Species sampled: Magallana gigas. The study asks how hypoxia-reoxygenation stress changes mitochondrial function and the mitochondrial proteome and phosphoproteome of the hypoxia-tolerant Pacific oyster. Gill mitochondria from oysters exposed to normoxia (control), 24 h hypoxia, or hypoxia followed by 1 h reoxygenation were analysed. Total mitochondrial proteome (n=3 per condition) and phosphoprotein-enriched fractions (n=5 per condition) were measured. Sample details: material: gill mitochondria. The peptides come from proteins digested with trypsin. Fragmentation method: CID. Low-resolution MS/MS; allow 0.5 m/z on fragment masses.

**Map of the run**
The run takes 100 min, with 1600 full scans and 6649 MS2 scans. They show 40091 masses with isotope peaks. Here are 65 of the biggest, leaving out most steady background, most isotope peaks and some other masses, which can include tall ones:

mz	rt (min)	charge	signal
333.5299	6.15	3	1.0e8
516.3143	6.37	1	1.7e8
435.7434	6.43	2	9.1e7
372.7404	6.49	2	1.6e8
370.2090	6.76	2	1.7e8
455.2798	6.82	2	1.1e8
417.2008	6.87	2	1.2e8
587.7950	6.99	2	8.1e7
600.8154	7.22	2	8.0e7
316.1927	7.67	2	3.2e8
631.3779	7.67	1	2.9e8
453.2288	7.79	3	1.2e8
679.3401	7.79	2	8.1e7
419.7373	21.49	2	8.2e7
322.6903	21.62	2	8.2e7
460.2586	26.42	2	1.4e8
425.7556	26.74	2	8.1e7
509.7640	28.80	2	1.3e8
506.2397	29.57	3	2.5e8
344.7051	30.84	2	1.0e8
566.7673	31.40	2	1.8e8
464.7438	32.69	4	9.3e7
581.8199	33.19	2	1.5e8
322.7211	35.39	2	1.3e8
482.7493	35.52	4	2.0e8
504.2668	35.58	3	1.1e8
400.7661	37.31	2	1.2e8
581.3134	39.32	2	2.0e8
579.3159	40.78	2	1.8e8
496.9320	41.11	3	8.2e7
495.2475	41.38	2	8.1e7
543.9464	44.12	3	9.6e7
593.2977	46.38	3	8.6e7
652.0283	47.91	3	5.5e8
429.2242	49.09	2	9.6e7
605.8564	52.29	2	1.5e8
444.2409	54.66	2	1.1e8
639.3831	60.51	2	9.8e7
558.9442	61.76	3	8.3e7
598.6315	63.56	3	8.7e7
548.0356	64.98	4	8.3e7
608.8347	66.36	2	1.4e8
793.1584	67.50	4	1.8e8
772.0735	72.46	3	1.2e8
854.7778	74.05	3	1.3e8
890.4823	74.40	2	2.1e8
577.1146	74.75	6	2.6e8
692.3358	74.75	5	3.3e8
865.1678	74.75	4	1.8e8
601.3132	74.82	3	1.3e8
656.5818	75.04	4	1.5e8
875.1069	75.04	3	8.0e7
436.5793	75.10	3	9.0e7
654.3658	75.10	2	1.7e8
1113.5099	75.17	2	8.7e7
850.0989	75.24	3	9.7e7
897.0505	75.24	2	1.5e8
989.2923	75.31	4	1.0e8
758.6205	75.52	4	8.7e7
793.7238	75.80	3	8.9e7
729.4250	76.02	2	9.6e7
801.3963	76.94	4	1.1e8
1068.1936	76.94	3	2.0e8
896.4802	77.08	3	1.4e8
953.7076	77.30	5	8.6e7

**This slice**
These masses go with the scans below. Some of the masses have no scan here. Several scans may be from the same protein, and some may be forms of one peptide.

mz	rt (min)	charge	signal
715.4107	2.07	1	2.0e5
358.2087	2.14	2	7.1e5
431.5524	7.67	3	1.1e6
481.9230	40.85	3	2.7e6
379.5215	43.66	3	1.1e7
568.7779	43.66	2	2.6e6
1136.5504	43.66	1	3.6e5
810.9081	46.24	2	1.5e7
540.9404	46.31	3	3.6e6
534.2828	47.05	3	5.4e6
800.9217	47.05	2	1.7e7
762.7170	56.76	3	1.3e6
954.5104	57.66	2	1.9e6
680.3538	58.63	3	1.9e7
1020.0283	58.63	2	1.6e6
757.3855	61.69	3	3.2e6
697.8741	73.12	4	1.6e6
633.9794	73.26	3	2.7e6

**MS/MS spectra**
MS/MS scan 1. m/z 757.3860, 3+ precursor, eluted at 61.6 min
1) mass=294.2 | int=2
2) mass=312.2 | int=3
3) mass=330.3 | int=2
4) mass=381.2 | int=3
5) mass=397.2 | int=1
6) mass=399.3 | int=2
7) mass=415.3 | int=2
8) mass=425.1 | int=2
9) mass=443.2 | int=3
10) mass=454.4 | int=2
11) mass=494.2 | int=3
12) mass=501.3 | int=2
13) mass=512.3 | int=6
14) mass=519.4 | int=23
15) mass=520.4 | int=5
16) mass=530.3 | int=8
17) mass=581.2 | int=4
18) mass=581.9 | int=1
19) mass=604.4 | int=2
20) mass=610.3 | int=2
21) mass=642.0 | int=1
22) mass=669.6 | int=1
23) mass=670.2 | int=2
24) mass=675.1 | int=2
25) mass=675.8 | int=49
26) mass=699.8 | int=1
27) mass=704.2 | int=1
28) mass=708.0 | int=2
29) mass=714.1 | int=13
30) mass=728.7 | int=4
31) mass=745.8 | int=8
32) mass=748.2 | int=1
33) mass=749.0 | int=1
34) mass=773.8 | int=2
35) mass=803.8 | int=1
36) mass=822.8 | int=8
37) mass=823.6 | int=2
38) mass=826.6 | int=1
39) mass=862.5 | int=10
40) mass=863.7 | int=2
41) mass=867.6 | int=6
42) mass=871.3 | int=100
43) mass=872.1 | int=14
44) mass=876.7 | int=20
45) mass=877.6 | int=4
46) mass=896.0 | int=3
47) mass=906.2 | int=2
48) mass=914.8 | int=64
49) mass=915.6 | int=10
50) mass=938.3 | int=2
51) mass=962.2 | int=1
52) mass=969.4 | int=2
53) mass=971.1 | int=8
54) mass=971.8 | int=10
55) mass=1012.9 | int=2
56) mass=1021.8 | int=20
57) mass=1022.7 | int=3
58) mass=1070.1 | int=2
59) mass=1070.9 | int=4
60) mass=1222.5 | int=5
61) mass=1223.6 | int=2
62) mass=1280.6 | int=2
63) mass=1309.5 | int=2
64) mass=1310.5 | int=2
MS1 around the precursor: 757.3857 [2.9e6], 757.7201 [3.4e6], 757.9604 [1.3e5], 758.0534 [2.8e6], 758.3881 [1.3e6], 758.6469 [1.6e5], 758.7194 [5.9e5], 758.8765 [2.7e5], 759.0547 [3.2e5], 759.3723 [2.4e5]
Labelled peaks:
  519.4 y4
  862.5 y7 +PMD
  822.8 y14²⁺
  871.3 y15²⁺ +P
  581.2 y15³⁺
  914.8 y16²⁺ +S
  971.1 y17²⁺ +L
  1021.8 y18²⁺ +T
  1070.1 y19²⁺ +P
  714.1 y19³⁺
  443.2 b4
  530.3 b5 +S
  876.7 b16²⁺
  312.2 b3-H2O
  512.3 b5-H2O
  867.6 b16-H2O²⁺
  675.8 y18-H2O³⁺ or y18-NH3³⁺
  520.4 y4 iso1
  863.7 y7 iso1
Sequences that fit:
  MPTLSPPPQSLMKPMDFPQK [almost certain]
From: alanine--glyoxylate transaminase (A0A8W8JVV6, Magallana gigas)

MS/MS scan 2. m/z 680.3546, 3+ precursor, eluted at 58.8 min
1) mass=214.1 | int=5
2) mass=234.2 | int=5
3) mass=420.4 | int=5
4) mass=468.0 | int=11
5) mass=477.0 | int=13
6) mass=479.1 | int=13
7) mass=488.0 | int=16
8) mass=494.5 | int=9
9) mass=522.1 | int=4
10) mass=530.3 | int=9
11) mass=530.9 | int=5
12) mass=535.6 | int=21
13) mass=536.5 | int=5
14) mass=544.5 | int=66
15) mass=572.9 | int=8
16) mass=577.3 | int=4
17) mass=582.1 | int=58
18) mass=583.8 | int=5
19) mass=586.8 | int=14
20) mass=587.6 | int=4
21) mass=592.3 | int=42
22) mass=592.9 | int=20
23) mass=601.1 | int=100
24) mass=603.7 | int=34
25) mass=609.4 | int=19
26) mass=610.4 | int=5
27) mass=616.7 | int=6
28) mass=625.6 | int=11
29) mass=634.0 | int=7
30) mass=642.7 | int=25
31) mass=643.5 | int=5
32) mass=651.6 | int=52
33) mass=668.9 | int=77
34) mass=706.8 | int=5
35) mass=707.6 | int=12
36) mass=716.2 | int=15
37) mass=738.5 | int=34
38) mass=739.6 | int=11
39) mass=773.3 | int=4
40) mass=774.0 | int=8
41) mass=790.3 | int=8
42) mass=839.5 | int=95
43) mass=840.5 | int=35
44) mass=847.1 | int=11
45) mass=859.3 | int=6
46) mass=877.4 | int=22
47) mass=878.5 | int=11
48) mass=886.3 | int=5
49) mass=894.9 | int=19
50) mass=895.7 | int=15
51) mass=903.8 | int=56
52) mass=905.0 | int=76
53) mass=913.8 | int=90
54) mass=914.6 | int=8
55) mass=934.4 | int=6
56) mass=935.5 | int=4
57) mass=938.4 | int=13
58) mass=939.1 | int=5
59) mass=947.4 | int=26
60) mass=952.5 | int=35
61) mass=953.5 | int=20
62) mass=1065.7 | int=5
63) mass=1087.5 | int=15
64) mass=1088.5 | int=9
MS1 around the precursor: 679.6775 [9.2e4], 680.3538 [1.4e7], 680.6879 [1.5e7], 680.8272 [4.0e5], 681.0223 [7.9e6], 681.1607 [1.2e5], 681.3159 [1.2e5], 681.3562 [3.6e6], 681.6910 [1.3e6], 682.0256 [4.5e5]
Labelled peaks:
  234.2 y2 +SK
  494.5 y4 +FL
  609.4 y5 +D
  738.5 y6 +E
  839.5 y7 +T
  952.5 y8 +L
  477.0 y8²⁺
  1065.7 y9 +I
  582.1 y10²⁺ +P
  625.6 y11²⁺ +S
  913.8 y16²⁺
  214.1 b2 +NV
  577.3 b5 +PHE
  790.3 b7 +VN
  877.4 b8 +S
  488.0 b9²⁺ +P
  1087.5 b10 +I
  544.5 b10²⁺
  601.1 b11²⁺ +L
  651.6 b12²⁺ +T
  716.2 b13²⁺ +E
  847.1 b15²⁺ +DF
  903.8 b16²⁺ +L
  947.4 b17²⁺ +S
  572.9 y10-H2O²⁺
  642.7 y17³⁺ or b12-H2O²⁺
  610.4 y5 iso1
  739.6 y6 iso1
  840.5 y7 iso1
  878.5 b8 iso1
  953.5 y8 iso1
  1088.5 b10 iso1
Sequences that fit:
  NVPHEVNSPILTEDFLSK [almost certain]
From: Deoxynucleoside kinase domain-containing protein (A0A8W8MEW5, Magallana gigas)

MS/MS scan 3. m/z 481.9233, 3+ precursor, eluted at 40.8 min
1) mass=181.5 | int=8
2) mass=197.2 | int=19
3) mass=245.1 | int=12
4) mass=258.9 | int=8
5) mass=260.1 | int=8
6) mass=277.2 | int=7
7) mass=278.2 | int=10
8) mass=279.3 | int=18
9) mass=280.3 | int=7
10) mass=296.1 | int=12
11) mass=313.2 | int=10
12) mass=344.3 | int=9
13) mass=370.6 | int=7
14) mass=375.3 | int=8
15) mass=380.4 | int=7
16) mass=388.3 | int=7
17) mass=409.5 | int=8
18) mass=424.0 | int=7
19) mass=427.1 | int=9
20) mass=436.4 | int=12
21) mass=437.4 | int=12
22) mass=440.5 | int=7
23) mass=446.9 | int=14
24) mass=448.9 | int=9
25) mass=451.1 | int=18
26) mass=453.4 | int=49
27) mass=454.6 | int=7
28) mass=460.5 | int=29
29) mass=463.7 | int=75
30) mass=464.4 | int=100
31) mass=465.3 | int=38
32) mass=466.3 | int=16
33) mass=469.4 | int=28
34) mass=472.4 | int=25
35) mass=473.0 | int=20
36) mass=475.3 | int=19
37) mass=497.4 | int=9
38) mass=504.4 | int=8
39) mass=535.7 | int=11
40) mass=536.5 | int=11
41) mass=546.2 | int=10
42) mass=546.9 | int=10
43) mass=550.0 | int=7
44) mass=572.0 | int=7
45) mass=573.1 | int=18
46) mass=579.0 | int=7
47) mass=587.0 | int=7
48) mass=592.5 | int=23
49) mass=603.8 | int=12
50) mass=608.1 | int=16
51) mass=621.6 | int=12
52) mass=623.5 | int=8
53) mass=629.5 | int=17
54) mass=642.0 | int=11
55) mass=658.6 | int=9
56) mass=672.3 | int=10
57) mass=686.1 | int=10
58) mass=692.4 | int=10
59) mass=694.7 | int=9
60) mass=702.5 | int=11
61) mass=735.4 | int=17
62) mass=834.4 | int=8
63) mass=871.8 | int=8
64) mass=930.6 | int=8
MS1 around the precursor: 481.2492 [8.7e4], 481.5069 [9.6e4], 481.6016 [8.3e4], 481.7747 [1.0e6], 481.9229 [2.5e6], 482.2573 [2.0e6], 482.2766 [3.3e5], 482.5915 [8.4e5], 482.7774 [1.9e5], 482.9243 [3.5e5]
Labelled peaks: no ion series assigned
Sequences that fit: unknown

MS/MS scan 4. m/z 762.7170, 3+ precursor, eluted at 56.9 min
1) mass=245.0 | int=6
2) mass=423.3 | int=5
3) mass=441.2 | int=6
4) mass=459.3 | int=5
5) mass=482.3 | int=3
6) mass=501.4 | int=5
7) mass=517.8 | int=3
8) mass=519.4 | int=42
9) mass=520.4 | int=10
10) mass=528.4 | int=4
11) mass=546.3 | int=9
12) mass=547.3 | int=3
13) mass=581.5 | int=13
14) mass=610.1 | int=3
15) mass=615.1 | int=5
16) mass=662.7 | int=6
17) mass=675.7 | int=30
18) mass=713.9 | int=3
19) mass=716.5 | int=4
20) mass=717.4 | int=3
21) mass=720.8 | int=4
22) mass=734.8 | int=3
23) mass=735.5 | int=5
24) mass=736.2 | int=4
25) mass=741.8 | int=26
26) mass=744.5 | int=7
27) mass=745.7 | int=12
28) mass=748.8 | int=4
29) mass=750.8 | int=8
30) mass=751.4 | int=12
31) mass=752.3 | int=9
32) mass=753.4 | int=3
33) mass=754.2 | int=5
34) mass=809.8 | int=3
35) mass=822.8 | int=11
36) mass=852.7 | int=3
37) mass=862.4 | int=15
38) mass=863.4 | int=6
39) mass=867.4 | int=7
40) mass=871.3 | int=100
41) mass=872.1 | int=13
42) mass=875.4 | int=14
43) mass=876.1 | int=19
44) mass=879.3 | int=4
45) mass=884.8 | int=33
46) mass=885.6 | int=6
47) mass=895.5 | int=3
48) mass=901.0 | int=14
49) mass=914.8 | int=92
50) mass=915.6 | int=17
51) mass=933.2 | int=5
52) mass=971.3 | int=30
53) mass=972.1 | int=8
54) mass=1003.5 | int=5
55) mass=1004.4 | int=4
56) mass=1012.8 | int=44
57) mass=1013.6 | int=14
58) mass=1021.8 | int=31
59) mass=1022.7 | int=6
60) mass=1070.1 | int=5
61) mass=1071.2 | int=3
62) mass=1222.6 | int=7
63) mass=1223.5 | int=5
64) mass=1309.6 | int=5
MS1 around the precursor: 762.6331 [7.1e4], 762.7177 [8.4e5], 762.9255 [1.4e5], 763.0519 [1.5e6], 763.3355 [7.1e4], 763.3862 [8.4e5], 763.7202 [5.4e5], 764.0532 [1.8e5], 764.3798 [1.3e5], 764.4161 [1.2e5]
Compared with scan 1, the neutral mass is about 15.99 Da heavier. The peaks in common include scan 1's y4, y7, y14²⁺, y15²⁺, y16²⁺, y17²⁺, y18²⁺ and y19²⁺. Moved by the same mass, divided by the ion's charge: that scan's b4 to 459.3, b5 to 546.3, b16²⁺ to 884.8.
Labelled peaks:
  519.4 y4
  862.4 y7 +PMD
  822.8 y14²⁺
  871.3 y15²⁺ +P
  914.8 y16²⁺ +S
  971.3 y17²⁺ +L
  1021.8 y18²⁺ +T
  1070.1 y19²⁺ +P
  245.0 b2 +M(+15.99)P
  459.3 b4 +TL
  546.3 b5 +S
  884.8 b16²⁺
  1012.8 y18-H2O²⁺
  528.4 b5-H2O
  875.4 b16-H2O²⁺
  520.4 y4 iso1
  547.3 b5 iso1
  863.4 y7 iso1
Sequences that fit:
  M(+15.99)PTLSPPPQSLMKPMDFPQK [highly likely]
From: alanine--glyoxylate transaminase (A0A8W8JVV6, Magallana gigas)

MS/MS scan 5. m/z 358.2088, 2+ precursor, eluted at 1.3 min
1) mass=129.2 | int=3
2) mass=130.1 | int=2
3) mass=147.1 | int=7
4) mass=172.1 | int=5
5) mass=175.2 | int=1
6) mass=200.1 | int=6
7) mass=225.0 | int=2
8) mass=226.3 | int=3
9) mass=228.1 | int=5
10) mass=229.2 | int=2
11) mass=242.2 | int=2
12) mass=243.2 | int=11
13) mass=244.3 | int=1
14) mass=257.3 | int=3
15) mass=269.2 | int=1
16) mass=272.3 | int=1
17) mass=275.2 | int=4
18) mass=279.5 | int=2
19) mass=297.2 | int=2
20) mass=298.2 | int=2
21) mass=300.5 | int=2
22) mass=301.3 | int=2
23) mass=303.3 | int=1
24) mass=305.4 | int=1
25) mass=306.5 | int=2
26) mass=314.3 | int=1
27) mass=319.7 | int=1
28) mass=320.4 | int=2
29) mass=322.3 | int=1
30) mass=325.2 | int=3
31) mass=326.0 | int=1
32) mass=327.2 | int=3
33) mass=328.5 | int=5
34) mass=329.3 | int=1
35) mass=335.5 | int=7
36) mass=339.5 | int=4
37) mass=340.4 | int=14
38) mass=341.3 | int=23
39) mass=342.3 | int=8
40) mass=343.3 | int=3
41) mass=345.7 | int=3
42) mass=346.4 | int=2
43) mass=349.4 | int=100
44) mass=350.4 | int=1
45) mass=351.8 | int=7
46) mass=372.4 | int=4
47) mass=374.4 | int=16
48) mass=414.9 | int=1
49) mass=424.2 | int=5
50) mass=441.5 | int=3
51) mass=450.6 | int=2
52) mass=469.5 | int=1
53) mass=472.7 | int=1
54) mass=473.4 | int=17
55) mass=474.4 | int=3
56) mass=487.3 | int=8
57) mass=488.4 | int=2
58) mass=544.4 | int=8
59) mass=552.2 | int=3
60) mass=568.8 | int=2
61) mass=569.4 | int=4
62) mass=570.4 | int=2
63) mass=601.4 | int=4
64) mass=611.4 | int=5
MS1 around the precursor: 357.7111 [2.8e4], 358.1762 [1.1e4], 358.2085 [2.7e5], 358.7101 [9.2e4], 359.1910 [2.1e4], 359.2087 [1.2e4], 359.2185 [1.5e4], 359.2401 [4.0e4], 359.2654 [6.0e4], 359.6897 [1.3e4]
Labelled peaks:
  147.1 y1 +K
  275.2 y2 +Q
  374.4 y3 +V
  473.4 y4 +V
  544.4 y5 +A
  601.4 y6 +G
  172.1 b2 +NG
  243.2 b3 +A
  342.3 b4 +V
  441.5 b5 +V
  569.4 b6 +Q
  129.2 y1-H2O
  257.3 y2-H2O
  226.3 b3-NH3
  325.2 b4-NH3
  424.2 b5-NH3
  349.4 p-H2O²⁺
  474.4 y4 iso1
  570.4 b6 iso1
Sequences that fit:
  NGAVVQK [almost certain]
From: alanine--glyoxylate transaminase (A0A8W8JVV6, Magallana gigas)

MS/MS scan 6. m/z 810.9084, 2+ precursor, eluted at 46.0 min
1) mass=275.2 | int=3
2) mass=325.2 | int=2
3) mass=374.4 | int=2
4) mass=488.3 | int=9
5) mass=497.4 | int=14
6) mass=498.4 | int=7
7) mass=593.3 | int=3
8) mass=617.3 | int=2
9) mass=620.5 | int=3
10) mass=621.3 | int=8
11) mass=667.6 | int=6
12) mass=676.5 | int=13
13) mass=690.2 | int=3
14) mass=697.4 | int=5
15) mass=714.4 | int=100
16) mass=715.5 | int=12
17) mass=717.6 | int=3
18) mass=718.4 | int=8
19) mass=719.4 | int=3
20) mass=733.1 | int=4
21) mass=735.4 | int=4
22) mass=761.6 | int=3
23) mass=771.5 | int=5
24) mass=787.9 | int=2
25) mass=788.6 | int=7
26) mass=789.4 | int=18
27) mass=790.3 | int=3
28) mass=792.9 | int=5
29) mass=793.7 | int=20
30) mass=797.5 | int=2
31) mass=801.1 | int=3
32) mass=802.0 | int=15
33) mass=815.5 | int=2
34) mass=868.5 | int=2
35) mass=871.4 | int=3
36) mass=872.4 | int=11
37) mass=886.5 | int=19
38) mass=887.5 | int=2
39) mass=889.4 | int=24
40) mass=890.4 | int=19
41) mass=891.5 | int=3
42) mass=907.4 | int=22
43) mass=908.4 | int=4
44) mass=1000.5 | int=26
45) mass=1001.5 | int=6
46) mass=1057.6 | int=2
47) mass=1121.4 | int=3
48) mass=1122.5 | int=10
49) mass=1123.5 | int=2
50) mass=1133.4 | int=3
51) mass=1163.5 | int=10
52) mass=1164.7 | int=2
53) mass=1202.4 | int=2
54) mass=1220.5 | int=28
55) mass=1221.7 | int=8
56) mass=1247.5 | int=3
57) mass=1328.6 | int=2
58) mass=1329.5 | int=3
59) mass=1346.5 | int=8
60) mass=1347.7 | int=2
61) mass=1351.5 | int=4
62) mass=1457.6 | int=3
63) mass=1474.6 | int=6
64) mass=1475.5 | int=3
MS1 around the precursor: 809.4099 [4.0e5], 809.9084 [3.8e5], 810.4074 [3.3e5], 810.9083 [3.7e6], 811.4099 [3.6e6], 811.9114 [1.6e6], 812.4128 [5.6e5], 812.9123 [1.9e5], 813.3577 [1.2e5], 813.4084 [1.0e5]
Labelled peaks:
  275.2 y2 +QK
  374.4 y3 +V
  488.3 y4 +N
  617.3 y5 +E
  714.4 y6 +P
  815.5 y7 +T
  886.5 y8 +A
  1000.5 y9 +N
  1163.5 y10 +Y
  1220.5 y11 +G
  1351.5 y12 +M
  676.5 y12²⁺
  733.1 y13²⁺ +I
  761.6 y14²⁺ +G
  621.3 b6
  735.4 b7 +N
  907.4 b9 +AT
  1133.4 b11 +PE
  1247.5 b12 +N
  1346.5 b13 +V
  1474.6 b14 +Q
  697.4 y6-NH3
  797.5 y7-H2O
  868.5 y8-H2O
  718.4 b7-NH3
  789.4 b8-NH3
  889.4 b9-H2O
  1328.6 b13-H2O
  1329.5 b13-NH3
  1457.6 b14-NH3
  593.3 a6
  802.0 p-H2O²⁺
  715.5 y6 iso1
  719.4 b7-NH3 iso1
  790.3 b8-NH3 iso1
  887.5 y8 iso1
  908.4 b9 iso1
  1001.5 y9 iso1
  1164.7 y10 iso1
  1221.7 y11 iso1
  1347.7 b13 iso1
  1475.5 b14 iso1
Sequences that fit:
  VGIMGYNATPENVQK [almost certain]
From: alanine--glyoxylate transaminase (A0A8W8JVV6, Magallana gigas)

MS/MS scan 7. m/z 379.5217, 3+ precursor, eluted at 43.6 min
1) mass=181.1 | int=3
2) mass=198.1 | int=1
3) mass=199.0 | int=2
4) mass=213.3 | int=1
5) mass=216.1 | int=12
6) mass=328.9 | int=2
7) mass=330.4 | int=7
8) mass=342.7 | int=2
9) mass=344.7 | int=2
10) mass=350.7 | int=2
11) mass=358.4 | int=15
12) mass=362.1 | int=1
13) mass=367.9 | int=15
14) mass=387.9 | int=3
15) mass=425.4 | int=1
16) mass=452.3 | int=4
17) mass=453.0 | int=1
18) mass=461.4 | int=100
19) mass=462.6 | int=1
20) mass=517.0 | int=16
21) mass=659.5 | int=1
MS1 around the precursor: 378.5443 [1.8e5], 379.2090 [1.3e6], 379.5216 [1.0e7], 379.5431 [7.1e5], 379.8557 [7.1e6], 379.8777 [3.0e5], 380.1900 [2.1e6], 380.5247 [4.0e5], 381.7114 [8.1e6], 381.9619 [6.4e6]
Labelled peaks:
  330.4 y5²⁺
  387.9 y6²⁺ +D
  461.4 y7²⁺ +F
  216.1 b2 +SQ
  452.3 y7-H2O²⁺
  199.0 b2-NH3
Sequences that fit:
  SQFDSFHLR [almost certain]
From: Deoxynucleoside kinase domain-containing protein (A0A8W8MEW5, Magallana gigas)

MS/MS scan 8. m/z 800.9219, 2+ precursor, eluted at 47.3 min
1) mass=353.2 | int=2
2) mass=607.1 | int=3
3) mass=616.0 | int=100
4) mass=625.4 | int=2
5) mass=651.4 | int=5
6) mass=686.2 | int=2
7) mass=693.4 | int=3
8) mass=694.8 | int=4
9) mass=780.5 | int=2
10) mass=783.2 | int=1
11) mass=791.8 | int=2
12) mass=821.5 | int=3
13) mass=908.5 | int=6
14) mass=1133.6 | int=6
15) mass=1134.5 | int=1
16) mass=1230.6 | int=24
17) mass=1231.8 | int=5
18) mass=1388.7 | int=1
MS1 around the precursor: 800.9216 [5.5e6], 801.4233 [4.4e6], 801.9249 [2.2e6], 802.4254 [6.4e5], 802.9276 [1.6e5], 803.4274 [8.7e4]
Labelled peaks:
  625.4 y5
  821.5 y7 +PV
  908.5 y8 +S
  1133.6 y11 +PGA
  1230.6 y12 +P
  616.0 y12²⁺
  651.4 y13²⁺ +A
  1388.7 y14 +S
  694.8 y14²⁺
  693.4 b8
  780.5 b9 +S
  607.1 y12-H2O²⁺
  353.2 b4-H2O
  1134.5 y11 iso1
  1231.8 y12 iso1
Sequences that fit:
  VLSAPPGASPVSFSER [highly likely]
From: alanine--glyoxylate transaminase (A0A8W8JVV6, Magallana gigas)

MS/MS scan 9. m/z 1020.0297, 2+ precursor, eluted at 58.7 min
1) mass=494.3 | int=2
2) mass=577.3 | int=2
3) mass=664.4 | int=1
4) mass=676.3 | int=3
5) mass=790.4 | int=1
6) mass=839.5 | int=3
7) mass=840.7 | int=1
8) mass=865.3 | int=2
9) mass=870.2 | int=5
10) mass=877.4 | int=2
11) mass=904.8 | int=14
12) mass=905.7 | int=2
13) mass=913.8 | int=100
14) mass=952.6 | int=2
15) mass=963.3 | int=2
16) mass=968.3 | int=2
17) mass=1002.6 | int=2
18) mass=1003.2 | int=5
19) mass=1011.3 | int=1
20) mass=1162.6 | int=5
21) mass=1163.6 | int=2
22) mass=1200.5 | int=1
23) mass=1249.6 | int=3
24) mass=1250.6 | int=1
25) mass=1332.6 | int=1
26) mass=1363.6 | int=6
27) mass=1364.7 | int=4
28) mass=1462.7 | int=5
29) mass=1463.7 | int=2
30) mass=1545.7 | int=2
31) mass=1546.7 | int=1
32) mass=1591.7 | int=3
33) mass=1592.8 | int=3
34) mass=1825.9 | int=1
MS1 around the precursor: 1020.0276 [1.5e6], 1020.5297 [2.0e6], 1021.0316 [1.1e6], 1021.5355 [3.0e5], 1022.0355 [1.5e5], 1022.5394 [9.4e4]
The same neutral mass as scan 2, at another charge and at about the same time. The peaks in common include scan 2's b5, b7, b8, y4, y7, y8 and y16²⁺.
Labelled peaks:
  494.3 y4
  839.5 y7 +TED
  952.6 y8 +L
  1162.6 y10 +PI
  1249.6 y11 +S
  1363.6 y12 +N
  1462.7 y13 +V
  1591.7 y14 +E
  913.8 y16²⁺ +PH
  963.3 y17²⁺ +V
  577.3 b5
  676.3 b6 +V
  790.4 b7 +N
  877.4 b8 +S
  1200.5 b11 +PIL
  1545.7 b14 +TED
  904.8 y16-H2O²⁺
  1163.6 y10 iso1
  1250.6 y11 iso1
  1364.7 y12 iso1
  1463.7 y13 iso1
  1546.7 b14 iso1
  1592.8 y14 iso1
Sequences that fit:
  NVPHEVNSPILTEDFLSK [almost certain]
From: Deoxynucleoside kinase domain-containing protein (A0A8W8MEW5, Magallana gigas)

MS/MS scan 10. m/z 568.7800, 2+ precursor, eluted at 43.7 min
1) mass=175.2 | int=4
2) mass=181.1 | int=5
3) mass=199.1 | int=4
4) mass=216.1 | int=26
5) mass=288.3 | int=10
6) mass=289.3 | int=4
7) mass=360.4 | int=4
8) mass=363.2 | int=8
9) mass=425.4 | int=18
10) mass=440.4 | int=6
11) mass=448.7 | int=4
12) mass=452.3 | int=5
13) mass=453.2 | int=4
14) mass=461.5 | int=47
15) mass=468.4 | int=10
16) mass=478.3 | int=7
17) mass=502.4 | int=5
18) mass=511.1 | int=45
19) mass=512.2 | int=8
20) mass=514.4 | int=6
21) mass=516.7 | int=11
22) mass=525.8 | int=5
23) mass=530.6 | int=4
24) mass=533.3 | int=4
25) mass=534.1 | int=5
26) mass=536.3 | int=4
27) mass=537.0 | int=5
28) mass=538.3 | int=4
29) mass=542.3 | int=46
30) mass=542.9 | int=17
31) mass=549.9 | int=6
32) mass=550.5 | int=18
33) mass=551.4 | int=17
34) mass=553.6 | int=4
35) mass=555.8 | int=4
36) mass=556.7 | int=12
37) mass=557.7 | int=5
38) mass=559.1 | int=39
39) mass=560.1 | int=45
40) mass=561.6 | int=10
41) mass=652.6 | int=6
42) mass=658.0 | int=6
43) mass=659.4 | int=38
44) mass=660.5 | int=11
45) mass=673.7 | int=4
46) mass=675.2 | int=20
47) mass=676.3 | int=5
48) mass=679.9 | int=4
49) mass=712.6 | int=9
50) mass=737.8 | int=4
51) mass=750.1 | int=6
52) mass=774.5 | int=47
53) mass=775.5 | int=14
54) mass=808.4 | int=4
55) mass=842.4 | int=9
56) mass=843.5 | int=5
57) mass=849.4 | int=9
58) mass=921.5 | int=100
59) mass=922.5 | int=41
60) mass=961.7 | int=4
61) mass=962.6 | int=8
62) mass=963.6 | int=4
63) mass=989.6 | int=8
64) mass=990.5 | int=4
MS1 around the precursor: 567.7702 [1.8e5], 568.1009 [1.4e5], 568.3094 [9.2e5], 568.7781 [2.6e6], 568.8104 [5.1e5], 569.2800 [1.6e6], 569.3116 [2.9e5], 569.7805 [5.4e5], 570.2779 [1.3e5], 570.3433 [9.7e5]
Labelled peaks:
  175.2 y1 +R
  288.3 y2 +L
  425.4 y3 +H
  659.4 y5 +SF
  774.5 y6 +D
  921.5 y7 +F
  461.5 y7²⁺
  216.1 b2 +SQ
  363.2 b3 +F
  478.3 b4 +D
  849.4 b7 +SFH
  962.6 b8 +L
  199.1 b2-NH3
  560.1 p-H2O²⁺
  660.5 y5 iso1
  775.5 y6 iso1
  922.5 y7 iso1
  963.6 b8 iso1
Sequences that fit:
  SQFDSFHLR [almost certain]
From: Deoxynucleoside kinase domain-containing protein (A0A8W8MEW5, Magallana gigas)

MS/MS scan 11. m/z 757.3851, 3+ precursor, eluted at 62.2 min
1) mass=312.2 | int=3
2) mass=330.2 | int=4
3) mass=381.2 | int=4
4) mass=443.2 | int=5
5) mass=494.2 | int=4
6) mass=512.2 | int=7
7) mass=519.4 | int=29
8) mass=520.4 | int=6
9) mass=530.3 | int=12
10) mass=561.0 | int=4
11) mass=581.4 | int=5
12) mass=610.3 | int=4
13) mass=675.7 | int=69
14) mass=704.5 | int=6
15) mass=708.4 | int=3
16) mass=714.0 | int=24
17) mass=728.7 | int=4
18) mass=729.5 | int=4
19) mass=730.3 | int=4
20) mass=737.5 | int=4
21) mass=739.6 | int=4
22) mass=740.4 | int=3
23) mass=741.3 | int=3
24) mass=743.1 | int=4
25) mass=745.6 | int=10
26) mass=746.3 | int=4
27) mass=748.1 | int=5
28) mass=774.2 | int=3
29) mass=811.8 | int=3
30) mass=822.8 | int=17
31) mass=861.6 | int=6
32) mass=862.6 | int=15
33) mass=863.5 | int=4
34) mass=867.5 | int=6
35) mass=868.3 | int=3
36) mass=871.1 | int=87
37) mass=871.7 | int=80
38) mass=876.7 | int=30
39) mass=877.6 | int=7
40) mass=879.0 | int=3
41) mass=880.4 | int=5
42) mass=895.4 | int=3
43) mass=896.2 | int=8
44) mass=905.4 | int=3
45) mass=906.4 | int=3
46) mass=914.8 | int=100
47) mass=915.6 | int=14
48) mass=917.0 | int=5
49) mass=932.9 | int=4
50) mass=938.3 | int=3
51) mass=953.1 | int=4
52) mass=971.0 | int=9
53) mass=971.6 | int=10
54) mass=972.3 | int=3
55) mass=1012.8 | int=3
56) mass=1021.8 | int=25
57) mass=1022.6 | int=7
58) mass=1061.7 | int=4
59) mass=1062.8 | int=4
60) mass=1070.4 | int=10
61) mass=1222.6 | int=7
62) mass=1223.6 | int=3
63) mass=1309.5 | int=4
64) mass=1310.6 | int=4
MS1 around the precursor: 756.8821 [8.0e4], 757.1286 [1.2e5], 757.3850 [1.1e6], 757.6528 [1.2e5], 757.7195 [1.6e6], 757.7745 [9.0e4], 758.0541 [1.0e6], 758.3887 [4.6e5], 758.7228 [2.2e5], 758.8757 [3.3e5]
Same precursor as scan 1. Shared peaks include scan 1's y7, y14²⁺, y15²⁺, y16²⁺, y17²⁺, y18²⁺, y19²⁺ and y19³⁺.
Labelled peaks:
  519.4 y4
  862.6 y7 +PMD
  774.2 y13²⁺
  822.8 y14²⁺ +P
  871.1 y15²⁺ +P
  914.8 y16²⁺ +S
  971.0 y17²⁺ +L
  1021.8 y18²⁺ +T
  1070.4 y19²⁺ +P
  714.0 y19³⁺
  330.2 b3 +MPT
  443.2 b4 +L
  530.3 b5 +S
  876.7 b16²⁺
  1062.8 b19²⁺ +FPQ
  312.2 b3-H2O
  520.4 y4 iso1
  863.5 y7 iso1
Sequences that fit:
  MPTLSPPPQSLMKPMDFPQK [almost certain]
From: alanine--glyoxylate transaminase (A0A8W8JVV6, Magallana gigas)

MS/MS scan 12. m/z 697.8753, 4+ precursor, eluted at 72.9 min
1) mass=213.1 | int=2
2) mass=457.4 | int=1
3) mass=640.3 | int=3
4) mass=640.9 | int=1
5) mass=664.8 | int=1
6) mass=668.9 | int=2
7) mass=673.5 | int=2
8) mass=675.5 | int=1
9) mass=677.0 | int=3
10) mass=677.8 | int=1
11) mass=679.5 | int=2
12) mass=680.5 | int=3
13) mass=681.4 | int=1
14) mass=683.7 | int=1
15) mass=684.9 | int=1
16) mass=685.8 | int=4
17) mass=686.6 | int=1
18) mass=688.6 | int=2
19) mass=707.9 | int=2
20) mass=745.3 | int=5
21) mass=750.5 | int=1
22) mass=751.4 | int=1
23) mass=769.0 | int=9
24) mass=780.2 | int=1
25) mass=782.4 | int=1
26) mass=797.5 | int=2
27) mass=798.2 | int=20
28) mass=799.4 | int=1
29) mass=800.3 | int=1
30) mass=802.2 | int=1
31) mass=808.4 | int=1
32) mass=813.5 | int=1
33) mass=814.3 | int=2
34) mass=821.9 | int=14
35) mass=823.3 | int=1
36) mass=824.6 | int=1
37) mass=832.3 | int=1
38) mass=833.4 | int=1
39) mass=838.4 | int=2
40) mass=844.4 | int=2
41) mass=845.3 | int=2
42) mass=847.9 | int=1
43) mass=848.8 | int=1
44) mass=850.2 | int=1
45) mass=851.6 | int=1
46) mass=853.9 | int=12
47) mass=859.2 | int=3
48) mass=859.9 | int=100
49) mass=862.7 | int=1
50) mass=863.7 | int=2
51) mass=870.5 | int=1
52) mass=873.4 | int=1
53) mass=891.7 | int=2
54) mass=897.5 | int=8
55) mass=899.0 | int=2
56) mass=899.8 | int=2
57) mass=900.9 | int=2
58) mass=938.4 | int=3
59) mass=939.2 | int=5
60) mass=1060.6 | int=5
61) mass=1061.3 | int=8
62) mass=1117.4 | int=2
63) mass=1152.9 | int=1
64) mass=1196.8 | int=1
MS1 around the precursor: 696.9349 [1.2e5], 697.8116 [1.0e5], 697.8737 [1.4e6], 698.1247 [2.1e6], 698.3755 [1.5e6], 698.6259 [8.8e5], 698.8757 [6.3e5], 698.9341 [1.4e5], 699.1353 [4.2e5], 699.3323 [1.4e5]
Labelled peaks:
  677.0 y11²⁺
  899.0 y15²⁺
  1060.6 y18²⁺ +PLL
  769.0 y20³⁺ +AL
  798.2 y21³⁺ +S
  821.9 y22³⁺ +A
  859.9 y23³⁺ +N
  680.5 b19³⁺
  853.9 y23-NH3³⁺ or y23-H2O³⁺
Sequences that fit:
  VLNASALPLLGHLHPEFTQIM(+15.99)DEVK [almost certain]
From: alanine--glyoxylate transaminase (A0A8W8JVV6, Magallana gigas)

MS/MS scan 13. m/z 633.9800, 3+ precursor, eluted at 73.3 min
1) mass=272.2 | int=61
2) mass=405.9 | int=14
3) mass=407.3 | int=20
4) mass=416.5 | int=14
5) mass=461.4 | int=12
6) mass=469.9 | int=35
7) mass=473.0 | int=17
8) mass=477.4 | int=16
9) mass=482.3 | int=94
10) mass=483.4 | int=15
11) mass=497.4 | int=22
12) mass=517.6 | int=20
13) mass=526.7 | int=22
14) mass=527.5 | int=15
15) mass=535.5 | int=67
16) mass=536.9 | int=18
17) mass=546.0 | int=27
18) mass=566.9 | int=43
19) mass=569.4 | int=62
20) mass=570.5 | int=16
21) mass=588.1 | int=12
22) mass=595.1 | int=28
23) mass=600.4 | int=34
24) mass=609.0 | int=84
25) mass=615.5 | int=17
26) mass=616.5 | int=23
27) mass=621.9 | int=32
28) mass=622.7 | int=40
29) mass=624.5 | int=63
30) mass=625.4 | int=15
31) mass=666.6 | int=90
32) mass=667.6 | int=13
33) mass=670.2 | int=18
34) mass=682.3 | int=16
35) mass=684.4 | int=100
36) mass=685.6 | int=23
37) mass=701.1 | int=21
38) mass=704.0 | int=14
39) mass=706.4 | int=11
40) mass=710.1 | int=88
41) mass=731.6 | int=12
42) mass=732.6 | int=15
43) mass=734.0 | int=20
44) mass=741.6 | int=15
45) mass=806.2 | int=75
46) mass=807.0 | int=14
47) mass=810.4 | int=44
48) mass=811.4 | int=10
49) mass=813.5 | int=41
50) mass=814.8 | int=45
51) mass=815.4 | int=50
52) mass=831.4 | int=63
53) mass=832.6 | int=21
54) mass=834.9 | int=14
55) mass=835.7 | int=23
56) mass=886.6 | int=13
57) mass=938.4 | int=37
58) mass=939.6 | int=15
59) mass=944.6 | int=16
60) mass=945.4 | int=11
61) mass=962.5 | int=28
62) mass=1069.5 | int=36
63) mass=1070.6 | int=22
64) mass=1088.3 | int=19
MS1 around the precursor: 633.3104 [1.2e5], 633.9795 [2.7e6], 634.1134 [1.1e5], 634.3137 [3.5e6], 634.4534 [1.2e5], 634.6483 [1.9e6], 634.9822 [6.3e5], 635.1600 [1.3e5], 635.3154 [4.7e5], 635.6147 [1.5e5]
Labelled peaks:
  272.2 y2 +PR
  482.3 y4 +PI
  569.4 y5 +S
  684.4 y6 +D
  831.4 y7 +F
  416.5 y7²⁺
  962.5 y8 +M
  546.0 y9²⁺ +Q
  886.6 y14²⁺
  810.4 b6
  405.9 b6²⁺
  938.4 b7 +Q
  469.9 b7²⁺
  1069.5 b8 +M
  535.5 b8²⁺
  609.0 b9²⁺ +F
  666.6 b10²⁺ +D
  710.1 b11²⁺ +S
  814.8 b13²⁺ +PI
  483.4 y4 iso1
  570.5 y5 iso1
  685.6 y6 iso1
  811.4 b6 iso1
  832.6 y7 iso1
  939.6 b7 iso1
  1070.6 b8 iso1
Sequences that fit:
  KYNAFWQMFDSPIPR [almost certain]
From: Deoxynucleoside kinase domain-containing protein (A0A8W8MEW5, Magallana gigas)

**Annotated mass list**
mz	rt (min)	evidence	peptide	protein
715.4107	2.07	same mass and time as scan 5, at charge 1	NGAVVQK	alanine--glyoxylate transaminase (A0A8W8JVV6)
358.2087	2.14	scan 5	NGAVVQK	alanine--glyoxylate transaminase (A0A8W8JVV6)
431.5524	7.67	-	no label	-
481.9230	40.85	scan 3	no label	-
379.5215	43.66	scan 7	SQFDSFHLR	Deoxynucleoside kinase domain-containing protein (A0A8W8MEW5)
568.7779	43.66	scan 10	SQFDSFHLR	Deoxynucleoside kinase domain-containing protein (A0A8W8MEW5)
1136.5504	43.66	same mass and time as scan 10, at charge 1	SQFDSFHLR	Deoxynucleoside kinase domain-containing protein (A0A8W8MEW5)
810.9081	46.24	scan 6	VGIMGYNATPENVQK	alanine--glyoxylate transaminase (A0A8W8JVV6)
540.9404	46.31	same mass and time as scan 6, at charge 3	VGIMGYNATPENVQK	alanine--glyoxylate transaminase (A0A8W8JVV6)
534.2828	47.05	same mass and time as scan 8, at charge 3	VLSAPPGASPVSFSER	alanine--glyoxylate transaminase (A0A8W8JVV6)
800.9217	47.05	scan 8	VLSAPPGASPVSFSER	alanine--glyoxylate transaminase (A0A8W8JVV6)
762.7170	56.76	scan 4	M(+15.99)PTLSPPPQSLMKPMDFPQK	alanine--glyoxylate transaminase (A0A8W8JVV6)
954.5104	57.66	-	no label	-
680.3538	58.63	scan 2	NVPHEVNSPILTEDFLSK	Deoxynucleoside kinase domain-containing protein (A0A8W8MEW5)
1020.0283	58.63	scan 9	NVPHEVNSPILTEDFLSK	Deoxynucleoside kinase domain-containing protein (A0A8W8MEW5)
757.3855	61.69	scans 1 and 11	MPTLSPPPQSLMKPMDFPQK	alanine--glyoxylate transaminase (A0A8W8JVV6)
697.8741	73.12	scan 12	VLNASALPLLGHLHPEFTQIM(+15.99)DEVK	alanine--glyoxylate transaminase (A0A8W8JVV6)
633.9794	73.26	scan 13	KYNAFWQMFDSPIPR	Deoxynucleoside kinase domain-containing protein (A0A8W8MEW5)

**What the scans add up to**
- Scans 1, 4, 5, 6, 8, 11 and 12: 5 peptides of alanine--glyoxylate transaminase (A0A8W8JVV6, Magallana gigas). These scans cover residues 40-59, 73-97, 155-161, 246-261 and 397-411 of its 447 residues.
- Scans 2, 7, 9, 10 and 13: 3 peptides of Deoxynucleoside kinase domain-containing protein (A0A8W8MEW5, Magallana gigas). These scans cover residues 54-68, 155-163 and 246-263 of its 401 residues.